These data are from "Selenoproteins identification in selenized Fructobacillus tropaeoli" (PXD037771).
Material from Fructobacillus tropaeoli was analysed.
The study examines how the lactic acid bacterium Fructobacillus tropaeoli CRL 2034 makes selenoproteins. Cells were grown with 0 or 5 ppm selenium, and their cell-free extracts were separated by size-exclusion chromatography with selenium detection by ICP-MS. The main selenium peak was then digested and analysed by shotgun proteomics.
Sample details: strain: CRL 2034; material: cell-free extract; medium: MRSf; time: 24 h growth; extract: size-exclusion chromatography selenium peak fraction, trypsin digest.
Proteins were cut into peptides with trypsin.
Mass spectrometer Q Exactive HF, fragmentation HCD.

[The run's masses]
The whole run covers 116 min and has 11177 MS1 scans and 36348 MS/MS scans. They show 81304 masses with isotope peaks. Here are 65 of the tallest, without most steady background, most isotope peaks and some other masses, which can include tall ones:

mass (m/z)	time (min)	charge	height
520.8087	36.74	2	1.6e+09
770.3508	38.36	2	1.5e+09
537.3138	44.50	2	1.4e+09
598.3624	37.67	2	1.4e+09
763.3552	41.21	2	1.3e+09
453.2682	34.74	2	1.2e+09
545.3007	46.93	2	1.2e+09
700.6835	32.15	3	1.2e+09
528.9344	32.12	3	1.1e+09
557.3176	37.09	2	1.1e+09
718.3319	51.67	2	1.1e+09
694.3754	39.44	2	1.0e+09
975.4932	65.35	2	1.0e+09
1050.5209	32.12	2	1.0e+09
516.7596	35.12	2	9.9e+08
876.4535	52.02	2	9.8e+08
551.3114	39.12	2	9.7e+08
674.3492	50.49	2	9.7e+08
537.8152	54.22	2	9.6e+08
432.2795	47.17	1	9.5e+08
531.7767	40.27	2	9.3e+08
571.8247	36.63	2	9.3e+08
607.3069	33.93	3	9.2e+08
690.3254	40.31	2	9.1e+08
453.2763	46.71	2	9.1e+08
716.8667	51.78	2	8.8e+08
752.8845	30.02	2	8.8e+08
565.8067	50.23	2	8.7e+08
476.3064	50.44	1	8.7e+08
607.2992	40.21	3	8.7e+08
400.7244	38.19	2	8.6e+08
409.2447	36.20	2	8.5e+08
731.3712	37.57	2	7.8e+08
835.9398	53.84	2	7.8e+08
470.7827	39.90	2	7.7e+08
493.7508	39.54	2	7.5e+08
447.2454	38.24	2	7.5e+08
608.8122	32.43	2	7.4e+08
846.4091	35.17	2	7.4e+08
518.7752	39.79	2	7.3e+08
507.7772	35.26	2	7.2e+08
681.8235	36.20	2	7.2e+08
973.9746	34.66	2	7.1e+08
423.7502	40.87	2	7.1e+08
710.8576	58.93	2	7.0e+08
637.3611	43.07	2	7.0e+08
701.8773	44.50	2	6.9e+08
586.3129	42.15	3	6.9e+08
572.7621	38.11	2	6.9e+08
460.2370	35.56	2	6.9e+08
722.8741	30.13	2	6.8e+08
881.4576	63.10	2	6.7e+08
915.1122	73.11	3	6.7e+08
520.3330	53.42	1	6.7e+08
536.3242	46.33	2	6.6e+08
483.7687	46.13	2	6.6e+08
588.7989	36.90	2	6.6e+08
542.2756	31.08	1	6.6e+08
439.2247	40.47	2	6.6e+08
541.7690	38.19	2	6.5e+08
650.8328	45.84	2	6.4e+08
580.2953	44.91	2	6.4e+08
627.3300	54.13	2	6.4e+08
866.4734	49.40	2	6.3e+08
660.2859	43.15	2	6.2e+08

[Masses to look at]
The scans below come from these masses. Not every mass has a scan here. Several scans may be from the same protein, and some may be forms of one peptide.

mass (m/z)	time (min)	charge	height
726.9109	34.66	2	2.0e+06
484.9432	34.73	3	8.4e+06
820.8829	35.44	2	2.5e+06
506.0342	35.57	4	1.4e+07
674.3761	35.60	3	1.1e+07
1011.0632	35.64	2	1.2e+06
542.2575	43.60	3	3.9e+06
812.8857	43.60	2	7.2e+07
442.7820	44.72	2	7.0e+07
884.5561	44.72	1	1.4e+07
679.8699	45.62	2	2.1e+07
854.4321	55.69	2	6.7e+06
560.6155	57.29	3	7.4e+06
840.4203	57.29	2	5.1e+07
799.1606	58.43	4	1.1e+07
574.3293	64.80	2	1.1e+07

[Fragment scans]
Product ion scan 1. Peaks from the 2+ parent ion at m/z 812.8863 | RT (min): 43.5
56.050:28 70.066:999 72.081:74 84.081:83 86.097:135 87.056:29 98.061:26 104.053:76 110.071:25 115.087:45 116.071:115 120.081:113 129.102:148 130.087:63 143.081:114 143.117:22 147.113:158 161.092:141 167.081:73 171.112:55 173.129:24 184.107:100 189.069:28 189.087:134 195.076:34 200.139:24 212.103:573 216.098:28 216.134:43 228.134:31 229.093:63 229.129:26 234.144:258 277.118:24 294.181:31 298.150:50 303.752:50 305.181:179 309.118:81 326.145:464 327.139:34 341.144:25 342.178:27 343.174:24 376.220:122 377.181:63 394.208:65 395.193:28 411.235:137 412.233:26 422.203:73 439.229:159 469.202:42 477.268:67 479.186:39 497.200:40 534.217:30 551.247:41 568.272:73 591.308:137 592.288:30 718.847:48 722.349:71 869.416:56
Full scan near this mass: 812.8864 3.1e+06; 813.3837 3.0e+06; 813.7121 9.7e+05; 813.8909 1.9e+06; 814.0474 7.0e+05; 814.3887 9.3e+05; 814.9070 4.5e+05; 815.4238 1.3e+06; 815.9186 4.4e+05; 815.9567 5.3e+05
Annotated peaks:
147.113	y(1) +K
234.144	y(2) +S
305.181	y(3) +A
376.220	y(4) +A
477.268	y(5) +T
591.308	y(6) +N
722.349	y(7) +M
869.416	y(8) +F
718.847	y(13)++
189.087	b(2) +ST
129.102	y(1)-H2O
130.087	y(1)-NH3
216.134	y(2)-H2O
497.200	b(5)-NH3
161.092	a(2)
115.087	int AA-CO
143.081	int AA
184.107	int PN-CO
200.139	int NL-CO
212.103	int PN
216.098	int NT
228.134	int NL
229.093	int NN
277.118	int EF
326.145	int PNN
342.178	int NNL
439.229	int PNNL
568.272	int PNNLE
70.066	imm(P)
84.081	imm(K-NH3)
86.097	imm(L/I)
87.056	imm(N)
104.053	imm(M)
120.081	imm(F)
Rank 1: STPNNLEFMNTAASK
Probability: 0.99

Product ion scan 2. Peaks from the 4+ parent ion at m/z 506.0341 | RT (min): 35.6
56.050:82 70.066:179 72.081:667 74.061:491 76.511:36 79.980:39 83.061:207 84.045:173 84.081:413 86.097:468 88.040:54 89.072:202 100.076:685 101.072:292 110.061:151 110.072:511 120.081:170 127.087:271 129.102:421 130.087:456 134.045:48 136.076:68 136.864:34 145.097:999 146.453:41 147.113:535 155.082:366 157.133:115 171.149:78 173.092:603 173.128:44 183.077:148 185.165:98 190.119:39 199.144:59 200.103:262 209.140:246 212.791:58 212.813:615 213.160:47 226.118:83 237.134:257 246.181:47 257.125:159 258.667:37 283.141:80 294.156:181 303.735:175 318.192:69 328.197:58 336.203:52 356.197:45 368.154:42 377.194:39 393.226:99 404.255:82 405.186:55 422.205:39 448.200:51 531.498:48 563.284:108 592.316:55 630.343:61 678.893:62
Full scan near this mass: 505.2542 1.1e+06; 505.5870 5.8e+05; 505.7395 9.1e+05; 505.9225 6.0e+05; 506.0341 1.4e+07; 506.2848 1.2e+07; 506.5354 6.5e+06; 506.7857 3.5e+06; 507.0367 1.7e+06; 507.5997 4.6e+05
Annotated peaks:
147.113	y(1) +K
74.061	y(1)++
246.181	y(2) +V
404.255	y(4) +TG
630.343	y(6) +PE
678.893	y(13)++
173.092	b(2) +AT
129.102	y(1)-H2O
130.087	y(1)-NH3
155.082	b(2)-H2O
226.118	b(3)-H2O
145.097	a(2)
171.149	int VV-CO
185.165	int VI-CO
199.144	int VV
200.103	int AQ
209.140	int VH-CO
213.160	int VI
237.134	int VH
257.125	int AQG
294.156	int GVH
336.203	int VHV
393.226	int GVHV
70.066	imm(P)
72.081	imm(V)
84.045	imm(E-H2O)
84.081	imm(K-NH3)
86.097	imm(L/I)
101.072	imm(Q)
110.072	imm(H)
Rank 1: ATAQGVHVVITTGRPETGVK
Probability: 0.90

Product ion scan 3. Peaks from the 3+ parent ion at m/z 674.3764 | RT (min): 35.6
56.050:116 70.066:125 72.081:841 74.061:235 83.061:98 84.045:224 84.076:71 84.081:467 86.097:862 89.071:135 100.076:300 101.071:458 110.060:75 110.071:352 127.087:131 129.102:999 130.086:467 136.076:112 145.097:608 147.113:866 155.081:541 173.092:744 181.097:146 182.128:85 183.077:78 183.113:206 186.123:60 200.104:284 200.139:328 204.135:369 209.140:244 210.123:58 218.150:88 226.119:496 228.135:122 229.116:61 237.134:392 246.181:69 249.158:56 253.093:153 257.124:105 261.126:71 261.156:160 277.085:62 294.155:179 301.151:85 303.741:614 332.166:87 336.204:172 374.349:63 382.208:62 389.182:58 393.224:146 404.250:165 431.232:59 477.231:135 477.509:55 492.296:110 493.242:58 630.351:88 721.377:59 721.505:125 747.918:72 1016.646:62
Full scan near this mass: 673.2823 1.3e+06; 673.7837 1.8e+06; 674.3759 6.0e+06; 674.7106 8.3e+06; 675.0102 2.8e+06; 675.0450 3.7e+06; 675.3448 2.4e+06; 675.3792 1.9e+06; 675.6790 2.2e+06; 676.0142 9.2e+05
Same neutral mass as scan 2, in a different charge state and at about the same time. The peaks in common include that scan's b(2), y(1), y(1)++, y(2), y(4) and y(6).
Annotated peaks:
147.113	y(1) +K
74.061	y(1)++
246.181	y(2) +V
404.250	y(4) +TG
630.351	y(6) +PE
173.092	b(2) +AT
129.102	y(1)-H2O
130.086	y(1)-NH3
155.081	b(2)-H2O
226.119	b(3)-H2O
145.097	a(2)
200.104	int AQ
209.140	int VH-CO
237.134	int VH
257.124	int AQG
294.155	int GVH
301.151	int TAQ
336.204	int VHV
393.224	int GVHV
70.066	imm(P)
72.081	imm(V)
84.045	imm(E-H2O)
84.081	imm(K-NH3)
86.097	imm(L/I)
101.071	imm(Q)
110.071	imm(H)
Rank 1: ATAQGVHVVITTGRPETGVK
Probability: 0.90

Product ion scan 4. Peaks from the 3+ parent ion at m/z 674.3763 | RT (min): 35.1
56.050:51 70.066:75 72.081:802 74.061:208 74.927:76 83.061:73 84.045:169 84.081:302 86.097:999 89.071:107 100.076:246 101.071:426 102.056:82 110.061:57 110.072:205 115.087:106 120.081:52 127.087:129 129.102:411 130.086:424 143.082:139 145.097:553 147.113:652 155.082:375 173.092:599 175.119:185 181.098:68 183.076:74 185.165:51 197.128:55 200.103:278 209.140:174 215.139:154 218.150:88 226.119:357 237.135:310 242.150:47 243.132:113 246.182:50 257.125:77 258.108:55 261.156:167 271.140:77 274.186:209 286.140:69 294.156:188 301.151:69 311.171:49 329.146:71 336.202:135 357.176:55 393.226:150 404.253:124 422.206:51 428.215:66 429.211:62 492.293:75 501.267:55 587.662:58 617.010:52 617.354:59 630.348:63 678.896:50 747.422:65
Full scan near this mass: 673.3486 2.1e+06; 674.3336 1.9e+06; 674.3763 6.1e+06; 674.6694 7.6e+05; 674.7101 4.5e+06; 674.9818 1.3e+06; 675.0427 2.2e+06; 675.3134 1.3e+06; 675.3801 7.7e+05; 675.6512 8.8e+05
The same neutral mass as scan 2, at another charge and at about the same time. Shared peaks include that scan's b(2), y(1), y(1)++, y(2), y(4), y(6) and y(13)++.
Annotated peaks:
147.113	y(1) +K
74.061	y(1)++
246.182	y(2) +V
404.253	y(4) +TG
630.348	y(6) +PE
678.896	y(13)++
747.422	y(14)++ +H
173.092	b(2) +AT
429.211	b(5) +AQG
129.102	y(1)-H2O
130.086	y(1)-NH3
155.082	b(2)-H2O
226.119	b(3)-H2O
145.097	a(2)
197.128	int IT-H2O
200.103	int AQ
209.140	int VH-CO
215.139	int IT
237.135	int VH
257.125	int AQG
294.156	int GVH
301.151	int TAQ
336.202	int VHV
393.226	int GVHV
70.066	imm(P)
72.081	imm(V)
84.045	imm(E-H2O)
84.081	imm(K-NH3)
86.097	imm(L/I)
101.071	imm(Q)
102.056	imm(E)
110.072	imm(H)
Rank 1: ATAQGVHVVITTGRPETGVK
Probability: 0.90

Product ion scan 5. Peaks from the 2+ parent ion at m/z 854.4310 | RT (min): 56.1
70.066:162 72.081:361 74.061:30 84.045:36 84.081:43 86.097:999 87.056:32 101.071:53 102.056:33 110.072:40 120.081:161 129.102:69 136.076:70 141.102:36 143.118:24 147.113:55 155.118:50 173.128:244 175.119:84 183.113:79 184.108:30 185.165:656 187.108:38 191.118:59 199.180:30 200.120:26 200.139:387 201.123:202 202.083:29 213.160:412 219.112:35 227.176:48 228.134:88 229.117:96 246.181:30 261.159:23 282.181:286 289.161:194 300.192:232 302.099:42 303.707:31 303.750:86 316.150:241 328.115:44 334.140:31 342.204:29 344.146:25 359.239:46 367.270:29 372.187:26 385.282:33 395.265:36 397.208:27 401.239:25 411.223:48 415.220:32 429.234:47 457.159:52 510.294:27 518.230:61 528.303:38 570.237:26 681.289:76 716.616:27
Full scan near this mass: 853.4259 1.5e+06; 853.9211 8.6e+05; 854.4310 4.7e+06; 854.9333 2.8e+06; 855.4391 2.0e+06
Annotated peaks:
175.119	y(1) +R
289.161	y(2) +N
518.230	y(4) +ND
681.289	y(5) +Y
213.160	b(2) +LV
300.192	b(3) +S
528.303	b(5) +ID
282.181	b(3)-H2O
395.265	b(4)-H2O
510.294	b(5)-H2O
185.165	a(2)
173.128	int SI-CO
183.113	int SI-H2O
187.108	int VS
201.123	int SI
229.117	int ID
316.150	int SID
342.204	int IDI
344.146	int DID
415.220	int VSID
429.234	int SIDI
72.081	imm(V)
74.061	imm(T)
86.097	imm(L/I)
87.056	imm(N)
136.076	imm(Y)
Rank 1: LVSIDIDGTLYNDNR
Probability: 0.99

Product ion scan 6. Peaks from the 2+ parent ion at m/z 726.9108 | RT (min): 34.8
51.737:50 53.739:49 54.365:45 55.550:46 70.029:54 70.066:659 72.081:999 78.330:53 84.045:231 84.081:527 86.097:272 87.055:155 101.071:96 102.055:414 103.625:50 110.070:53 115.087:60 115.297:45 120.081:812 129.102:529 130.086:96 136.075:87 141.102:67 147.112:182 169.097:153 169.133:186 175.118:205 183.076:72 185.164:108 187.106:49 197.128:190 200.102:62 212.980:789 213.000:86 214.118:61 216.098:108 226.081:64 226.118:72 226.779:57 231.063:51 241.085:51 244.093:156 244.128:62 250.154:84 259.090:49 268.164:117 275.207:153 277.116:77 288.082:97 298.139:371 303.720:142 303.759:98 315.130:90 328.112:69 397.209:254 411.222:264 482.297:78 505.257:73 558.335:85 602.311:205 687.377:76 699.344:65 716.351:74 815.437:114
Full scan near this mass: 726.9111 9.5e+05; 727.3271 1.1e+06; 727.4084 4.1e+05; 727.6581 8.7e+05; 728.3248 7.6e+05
Annotated peaks:
175.118	y(1) +R
558.335	y(5)
687.377	y(6) +E
815.437	y(7) +Q
197.128	b(2) +VP
268.164	b(3) +A
397.209	b(4) +E
250.154	b(3)-H2O
169.133	a(2)
298.139	int PAE
315.130	int EAN
411.222	int PAEL
70.066	imm(P)
72.081	imm(V)
84.045	imm(E-H2O)
84.081	imm(K-NH3)
86.097	imm(L/I)
87.055	imm(N)
101.071	imm(Q)
102.055	imm(E)
Rank 1: VPAELKQEANVVR
Probability: 0.99

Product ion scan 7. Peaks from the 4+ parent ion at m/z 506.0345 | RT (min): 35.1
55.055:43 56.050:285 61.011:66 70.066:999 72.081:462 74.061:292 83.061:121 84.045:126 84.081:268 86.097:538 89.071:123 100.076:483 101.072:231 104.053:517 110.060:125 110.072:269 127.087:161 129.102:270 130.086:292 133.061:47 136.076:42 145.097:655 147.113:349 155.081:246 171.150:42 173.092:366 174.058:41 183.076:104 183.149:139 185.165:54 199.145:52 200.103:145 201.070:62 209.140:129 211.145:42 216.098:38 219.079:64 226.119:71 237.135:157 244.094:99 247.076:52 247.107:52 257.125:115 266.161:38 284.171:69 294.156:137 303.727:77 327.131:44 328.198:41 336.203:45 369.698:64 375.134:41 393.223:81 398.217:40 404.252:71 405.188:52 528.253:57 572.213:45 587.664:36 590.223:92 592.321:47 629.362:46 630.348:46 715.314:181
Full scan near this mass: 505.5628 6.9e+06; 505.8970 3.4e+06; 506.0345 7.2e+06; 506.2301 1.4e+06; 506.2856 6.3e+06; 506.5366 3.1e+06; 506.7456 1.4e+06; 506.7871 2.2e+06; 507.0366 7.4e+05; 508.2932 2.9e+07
Same neutral mass as scan 3, at another charge and at about the same time. The peaks in common include that scan's b(2), y(1), y(1)++, y(4) and y(6).
Annotated peaks:
147.113	y(1) +K
74.061	y(1)++
404.252	y(4) +TGV
630.348	y(6) +PE
629.362	y(12)++
173.092	b(2) +AT
129.102	y(1)-H2O
130.086	y(1)-NH3
155.081	b(2)-H2O
226.119	b(3)-H2O
145.097	a(2)
171.150	int VV-CO
199.145	int VV
200.103	int AQ
209.140	int VH-CO
237.135	int VH
257.125	int AQG
294.156	int GVH
336.203	int VHV
393.223	int GVHV
70.066	imm(P)
72.081	imm(V)
84.045	imm(E-H2O)
84.081	imm(K-NH3)
86.097	imm(L/I)
101.072	imm(Q)
110.072	imm(H)
Rank 1: ATAQGVHVVITTGRPETGVK
Probability: 0.90

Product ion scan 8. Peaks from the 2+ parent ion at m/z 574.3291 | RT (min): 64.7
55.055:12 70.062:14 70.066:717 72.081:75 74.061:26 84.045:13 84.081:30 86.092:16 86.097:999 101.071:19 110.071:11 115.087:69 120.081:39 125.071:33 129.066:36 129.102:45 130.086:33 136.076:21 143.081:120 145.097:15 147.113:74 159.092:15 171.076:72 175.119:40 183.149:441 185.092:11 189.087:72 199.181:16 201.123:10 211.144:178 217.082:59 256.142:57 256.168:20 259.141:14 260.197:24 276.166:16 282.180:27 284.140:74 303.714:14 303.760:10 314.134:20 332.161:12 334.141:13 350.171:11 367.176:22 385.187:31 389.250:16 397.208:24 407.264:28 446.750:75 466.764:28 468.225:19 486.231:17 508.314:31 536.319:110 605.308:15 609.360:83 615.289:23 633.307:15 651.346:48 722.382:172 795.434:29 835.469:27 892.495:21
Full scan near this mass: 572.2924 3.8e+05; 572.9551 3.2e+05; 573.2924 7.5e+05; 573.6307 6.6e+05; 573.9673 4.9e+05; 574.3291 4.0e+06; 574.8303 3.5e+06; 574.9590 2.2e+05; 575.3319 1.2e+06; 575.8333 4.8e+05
Annotated peaks:
147.113	y(1) +K
260.197	y(2) +L
407.264	y(3) +F
508.314	y(4) +T
609.360	y(5) +T
795.434	y(6) +W
892.495	y(7) +P
446.750	y(7)++
143.081	b(2) +AA
256.168	b(3) +L
129.102	y(1)-H2O
130.086	y(1)-NH3
125.071	b(2)-H2O
115.087	a(2)
183.149	int LP-CO
211.144	int LP
282.180	int ALP
284.140	int PW
332.161	int TTF-H2O
350.171	int TTF
367.176	int PWT-H2O
385.187	int PWT
486.231	int PWTT
633.307	int PWTTF
70.066	imm(P)
74.061	imm(T)
84.081	imm(K-NH3)
86.097	imm(L/I)
120.081	imm(F)
159.092	imm(W)
Rank 1: AALPWTTFLK
Probability: 0.99

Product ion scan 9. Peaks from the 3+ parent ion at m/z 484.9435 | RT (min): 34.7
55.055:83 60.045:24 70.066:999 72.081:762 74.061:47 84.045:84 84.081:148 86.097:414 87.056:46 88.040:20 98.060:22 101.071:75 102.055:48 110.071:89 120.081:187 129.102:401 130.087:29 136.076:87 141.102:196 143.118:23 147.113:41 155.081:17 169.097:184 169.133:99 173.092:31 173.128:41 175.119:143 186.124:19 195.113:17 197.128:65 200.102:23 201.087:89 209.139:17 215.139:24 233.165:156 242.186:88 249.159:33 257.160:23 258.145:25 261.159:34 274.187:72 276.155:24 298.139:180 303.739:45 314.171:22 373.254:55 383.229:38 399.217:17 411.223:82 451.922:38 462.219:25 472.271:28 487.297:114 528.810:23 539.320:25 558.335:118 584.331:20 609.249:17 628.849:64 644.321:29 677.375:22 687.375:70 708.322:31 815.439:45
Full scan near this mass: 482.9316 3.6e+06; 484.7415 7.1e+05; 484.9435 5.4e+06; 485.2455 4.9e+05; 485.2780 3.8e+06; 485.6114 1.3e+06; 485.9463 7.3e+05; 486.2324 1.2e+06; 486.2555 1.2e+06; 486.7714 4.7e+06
Same neutral mass as scan 6, at another charge and at about the same time. The peaks in common include that scan's b(2), y(1), y(5), y(6) and y(7).
Annotated peaks:
175.119	y(1) +R
274.187	y(2) +V
373.254	y(3) +V
487.297	y(4) +N
558.335	y(5) +A
687.375	y(6) +E
815.439	y(7) +Q
472.271	y(8)++ +K
528.810	y(9)++ +L
628.849	y(11)++ +AE
677.375	y(12)++ +P
451.922	y(12)+++
197.128	b(2) +VP
257.160	y(2)-NH3
399.217	y(7)-H2O++
584.331	y(10)-H2O++
169.133	a(2)
141.102	int PA-CO
169.097	int PA
173.092	int AE-CO
201.087	int AE
242.186	int LK
298.139	int PAE
314.171	int AEL
411.223	int PAEL
539.320	int PAELK
70.066	imm(P)
72.081	imm(V)
84.045	imm(E-H2O)
84.081	imm(K-NH3)
86.097	imm(L/I)
87.056	imm(N)
101.071	imm(Q)
102.055	imm(E)
Rank 1: VPAELKQEANVVR
Probability: 0.99

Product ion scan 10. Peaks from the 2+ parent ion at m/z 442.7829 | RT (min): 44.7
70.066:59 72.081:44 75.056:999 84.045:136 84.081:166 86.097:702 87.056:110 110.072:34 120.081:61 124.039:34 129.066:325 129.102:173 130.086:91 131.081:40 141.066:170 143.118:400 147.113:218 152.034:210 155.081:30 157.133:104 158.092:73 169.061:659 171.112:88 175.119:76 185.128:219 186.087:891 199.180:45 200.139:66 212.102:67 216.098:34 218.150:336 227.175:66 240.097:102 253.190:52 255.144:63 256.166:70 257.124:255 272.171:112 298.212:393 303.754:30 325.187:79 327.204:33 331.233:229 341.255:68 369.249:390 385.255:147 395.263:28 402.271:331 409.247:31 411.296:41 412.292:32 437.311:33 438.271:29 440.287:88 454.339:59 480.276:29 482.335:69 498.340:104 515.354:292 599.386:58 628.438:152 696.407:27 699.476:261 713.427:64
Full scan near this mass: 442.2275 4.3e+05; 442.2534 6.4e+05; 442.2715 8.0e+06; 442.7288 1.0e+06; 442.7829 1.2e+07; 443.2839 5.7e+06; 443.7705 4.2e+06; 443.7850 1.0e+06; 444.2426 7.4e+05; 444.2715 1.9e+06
Annotated peaks:
147.113	y(1) +K
218.150	y(2) +A
331.233	y(3) +L
402.271	y(4) +A
515.354	y(5) +L
628.438	y(6) +L
699.476	y(7) +A
186.087	b(2) +GQ
257.124	b(3) +A
129.102	y(1)-H2O
130.086	y(1)-NH3
200.139	y(2)-H2O
169.061	b(2)-NH3
240.097	b(3)-NH3
158.092	a(2)
157.133	int AL-CO
185.128	int AL
199.180	int LL-CO
227.175	int LL
256.166	int ALA
298.212	int ALL
369.249	int ALLA
411.296	int LLAL
84.045	imm(Q-NH3)
84.081	imm(K-NH3)
86.097	imm(L/I)
Rank 1: GQALLALAK
Probability: 0.99

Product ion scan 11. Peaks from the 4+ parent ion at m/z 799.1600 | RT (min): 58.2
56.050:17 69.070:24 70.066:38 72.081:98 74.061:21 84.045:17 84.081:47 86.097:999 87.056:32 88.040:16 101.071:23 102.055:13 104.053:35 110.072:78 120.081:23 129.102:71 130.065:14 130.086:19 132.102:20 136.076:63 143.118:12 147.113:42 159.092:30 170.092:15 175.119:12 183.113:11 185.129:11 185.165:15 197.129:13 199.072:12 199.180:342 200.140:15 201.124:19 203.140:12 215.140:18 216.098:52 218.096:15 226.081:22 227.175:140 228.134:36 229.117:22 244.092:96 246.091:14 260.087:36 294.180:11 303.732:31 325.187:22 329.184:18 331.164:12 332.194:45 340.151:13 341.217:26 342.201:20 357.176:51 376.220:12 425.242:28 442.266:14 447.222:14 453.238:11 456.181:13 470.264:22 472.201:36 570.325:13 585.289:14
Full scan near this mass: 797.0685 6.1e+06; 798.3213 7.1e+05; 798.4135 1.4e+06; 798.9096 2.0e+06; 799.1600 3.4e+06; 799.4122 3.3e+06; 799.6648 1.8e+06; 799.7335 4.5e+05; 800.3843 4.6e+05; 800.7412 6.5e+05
Annotated peaks:
147.113	y(1) +K
74.061	y(1)++
332.194	y(3) +GQ
447.222	y(4) +D
227.175	b(2) +IL
341.217	b(3) +N
470.264	b(4) +E
129.102	y(1)-H2O
130.086	y(1)-NH3
453.238	b(4)-NH3
199.180	a(2)
442.266	a(4)
197.129	int IT-H2O
200.140	int LN-CO
201.124	int LD-CO
215.140	int IT
216.098	int NE-CO
226.081	int NE-H2O
228.134	int LN
229.117	int LD
244.092	int NE
329.184	int VQT
331.164	int QTT
342.201	int LDL
357.176	int LNE
72.081	imm(V)
84.045	imm(E-H2O)
84.081	imm(K-NH3)
86.097	imm(L/I)
87.056	imm(N)
88.040	imm(D)
101.071	imm(Q)
102.055	imm(E)
110.072	imm(H)
136.076	imm(Y)
Rank 1: ILNELDLLGENHYVITHN[Deamidated]GGLVQTTDGQK selected as M+1
Probability: 0.45
Other possibilities: ILNELDLLGEN[Deamidated]HYVITHNGGLVQTTDGQK selected as M+1, probability 0.10

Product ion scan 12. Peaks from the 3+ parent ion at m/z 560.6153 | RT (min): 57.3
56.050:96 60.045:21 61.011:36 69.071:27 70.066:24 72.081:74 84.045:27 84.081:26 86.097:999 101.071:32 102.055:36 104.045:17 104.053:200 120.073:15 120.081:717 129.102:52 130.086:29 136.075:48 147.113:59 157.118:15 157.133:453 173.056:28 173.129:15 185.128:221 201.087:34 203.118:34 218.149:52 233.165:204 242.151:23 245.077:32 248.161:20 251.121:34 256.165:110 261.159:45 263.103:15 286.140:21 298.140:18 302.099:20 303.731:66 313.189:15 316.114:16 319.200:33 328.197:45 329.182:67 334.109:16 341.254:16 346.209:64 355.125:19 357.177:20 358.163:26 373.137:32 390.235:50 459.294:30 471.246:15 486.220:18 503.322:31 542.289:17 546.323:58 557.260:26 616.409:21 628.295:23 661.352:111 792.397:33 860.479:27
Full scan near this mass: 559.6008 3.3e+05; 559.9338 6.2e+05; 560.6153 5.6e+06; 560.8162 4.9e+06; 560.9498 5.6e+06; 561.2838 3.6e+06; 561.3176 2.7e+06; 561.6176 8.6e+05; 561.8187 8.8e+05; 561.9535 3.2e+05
Annotated peaks:
147.113	y(1) +K
218.149	y(2) +A
346.209	y(3) +Q
459.294	y(4) +I
546.323	y(5) +S
661.352	y(6) +D
792.397	y(7) +M
185.128	b(2) +AI
256.165	b(3) +A
129.102	y(1)-H2O
130.086	y(1)-NH3
328.197	y(3)-H2O
329.182	y(3)-NH3
157.133	a(2)
173.056	int GD
201.087	int EA
242.151	int IQ
245.077	int DE
286.140	int IGD
302.099	int GDE
313.189	int IQA
316.114	int DEA
334.109	int MDS
357.177	int AIGD
373.137	int GDEA
60.045	imm(S)
84.045	imm(E-H2O)
84.081	imm(K-NH3)
86.097	imm(L/I)
101.071	imm(Q)
102.055	imm(E)
104.053	imm(M)
120.081	imm(F)
Rank 1: AIAIGDEAFMDSIQAK
Probability: 0.99

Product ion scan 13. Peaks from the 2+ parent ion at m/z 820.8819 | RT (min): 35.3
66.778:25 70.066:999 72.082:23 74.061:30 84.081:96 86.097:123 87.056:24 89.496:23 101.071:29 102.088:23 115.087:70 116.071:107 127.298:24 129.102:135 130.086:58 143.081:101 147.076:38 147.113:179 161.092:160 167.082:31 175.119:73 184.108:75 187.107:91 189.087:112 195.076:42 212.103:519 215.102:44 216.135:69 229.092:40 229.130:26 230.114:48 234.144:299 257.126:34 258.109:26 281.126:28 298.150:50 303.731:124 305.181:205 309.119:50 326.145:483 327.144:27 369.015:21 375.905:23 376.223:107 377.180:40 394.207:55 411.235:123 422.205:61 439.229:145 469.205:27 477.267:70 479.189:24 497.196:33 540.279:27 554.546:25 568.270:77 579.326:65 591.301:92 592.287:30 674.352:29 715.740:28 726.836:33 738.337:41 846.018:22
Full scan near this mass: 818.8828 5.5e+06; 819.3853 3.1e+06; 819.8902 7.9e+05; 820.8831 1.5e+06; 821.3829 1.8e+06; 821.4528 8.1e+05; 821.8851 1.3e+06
Compared with scan 1, this peptide measures about 15.99 Da heavier. Shared peaks include scan 1's b(2), y(1), y(2), y(3), y(4), y(5) and y(6). Shifted by that mass, divided by the ion's charge: scan 1's y(7) to 738.337, y(13)++ to 726.836.
Annotated peaks:
147.113	y(1) +K
234.144	y(2) +S
305.181	y(3) +A
376.223	y(4) +A
477.267	y(5) +T
591.301	y(6) +N
738.337	y(7) +M[Oxidation]
726.836	y(13)++
189.087	b(2) +ST
129.102	y(1)-H2O
130.086	y(1)-NH3
216.135	y(2)-H2O
497.196	b(5)-NH3
161.092	a(2)
115.087	int AA-CO
143.081	int AA
184.108	int PN-CO
212.103	int PN
229.092	int NN
230.114	int AAS
326.145	int PNN
439.229	int PNNL
568.270	int PNNLE
70.066	imm(P)
74.061	imm(T)
84.081	imm(K-NH3)
86.097	imm(L/I)
87.056	imm(N)
Rank 1: STPNNLEFM[Oxidation]NTAASK
Probability: 0.99

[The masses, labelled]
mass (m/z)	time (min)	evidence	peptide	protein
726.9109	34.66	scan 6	VPAELKQEANVVR	Hydrolase, HAD superfamily, Cof subfamily (A0A3F3HCQ7)
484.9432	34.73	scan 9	VPAELKQEANVVR	Hydrolase, HAD superfamily, Cof subfamily (A0A3F3HCQ7)
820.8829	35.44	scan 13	STPNNLEFM[Oxidation]NTAASK	Hydrolase, HAD superfamily, Cof subfamily (A0A3F3HCQ7)
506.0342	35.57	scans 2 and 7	ATAQGVHVVITTGRPETGVK	Hydrolase, HAD superfamily, Cof subfamily (A0A3F3HCQ7)
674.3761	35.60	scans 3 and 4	ATAQGVHVVITTGRPETGVK	Hydrolase, HAD superfamily, Cof subfamily (A0A3F3HCQ7)
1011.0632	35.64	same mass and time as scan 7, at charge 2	ATAQGVHVVITTGRPETGVK	Hydrolase, HAD superfamily, Cof subfamily (A0A3F3HCQ7)
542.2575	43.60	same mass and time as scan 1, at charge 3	STPNNLEFMNTAASK	Hydrolase, HAD superfamily, Cof subfamily (A0A3F3HCQ7)
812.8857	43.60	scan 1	STPNNLEFMNTAASK	Hydrolase, HAD superfamily, Cof subfamily (A0A3F3HCQ7)
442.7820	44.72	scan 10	GQALLALAK	Hydrolase, HAD superfamily, Cof subfamily (A0A3F3HCQ7)
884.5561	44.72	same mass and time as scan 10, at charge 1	GQALLALAK	Hydrolase, HAD superfamily, Cof subfamily (A0A3F3HCQ7)
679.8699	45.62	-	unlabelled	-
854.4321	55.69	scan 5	LVSIDIDGTLYNDNR	Hydrolase, HAD superfamily, Cof subfamily (A0A3F3HCQ7)
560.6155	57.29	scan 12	AIAIGDEAFMDSIQAK	Hydrolase, HAD superfamily, Cof subfamily (A0A3F3HCQ7)
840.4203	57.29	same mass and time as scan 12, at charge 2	AIAIGDEAFMDSIQAK	Hydrolase, HAD superfamily, Cof subfamily (A0A3F3HCQ7)
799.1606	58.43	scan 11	ILNELDLLGENHYVITHN[Deamidated]GGLVQTTDGQK selected as M+1 (only a guess)	Hydrolase, HAD superfamily, Cof subfamily (A0A3F3HCQ7), if the peptide is right
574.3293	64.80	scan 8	AALPWTTFLK	Hydrolase, HAD superfamily, Cof subfamily (A0A3F3HCQ7)

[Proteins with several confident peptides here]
- Scans 1, 2, 3, 4, 5, 6, 7, 8, 9, 10, 12 and 13: 7 peptides of Hydrolase, HAD superfamily, Cof subfamily (FTRO_0080310, A0A3F3HCQ7). These scans cover residues 6-20, 33-52, 87-96 and 155-207 of its 272 residues. Scan 11 may belong here too.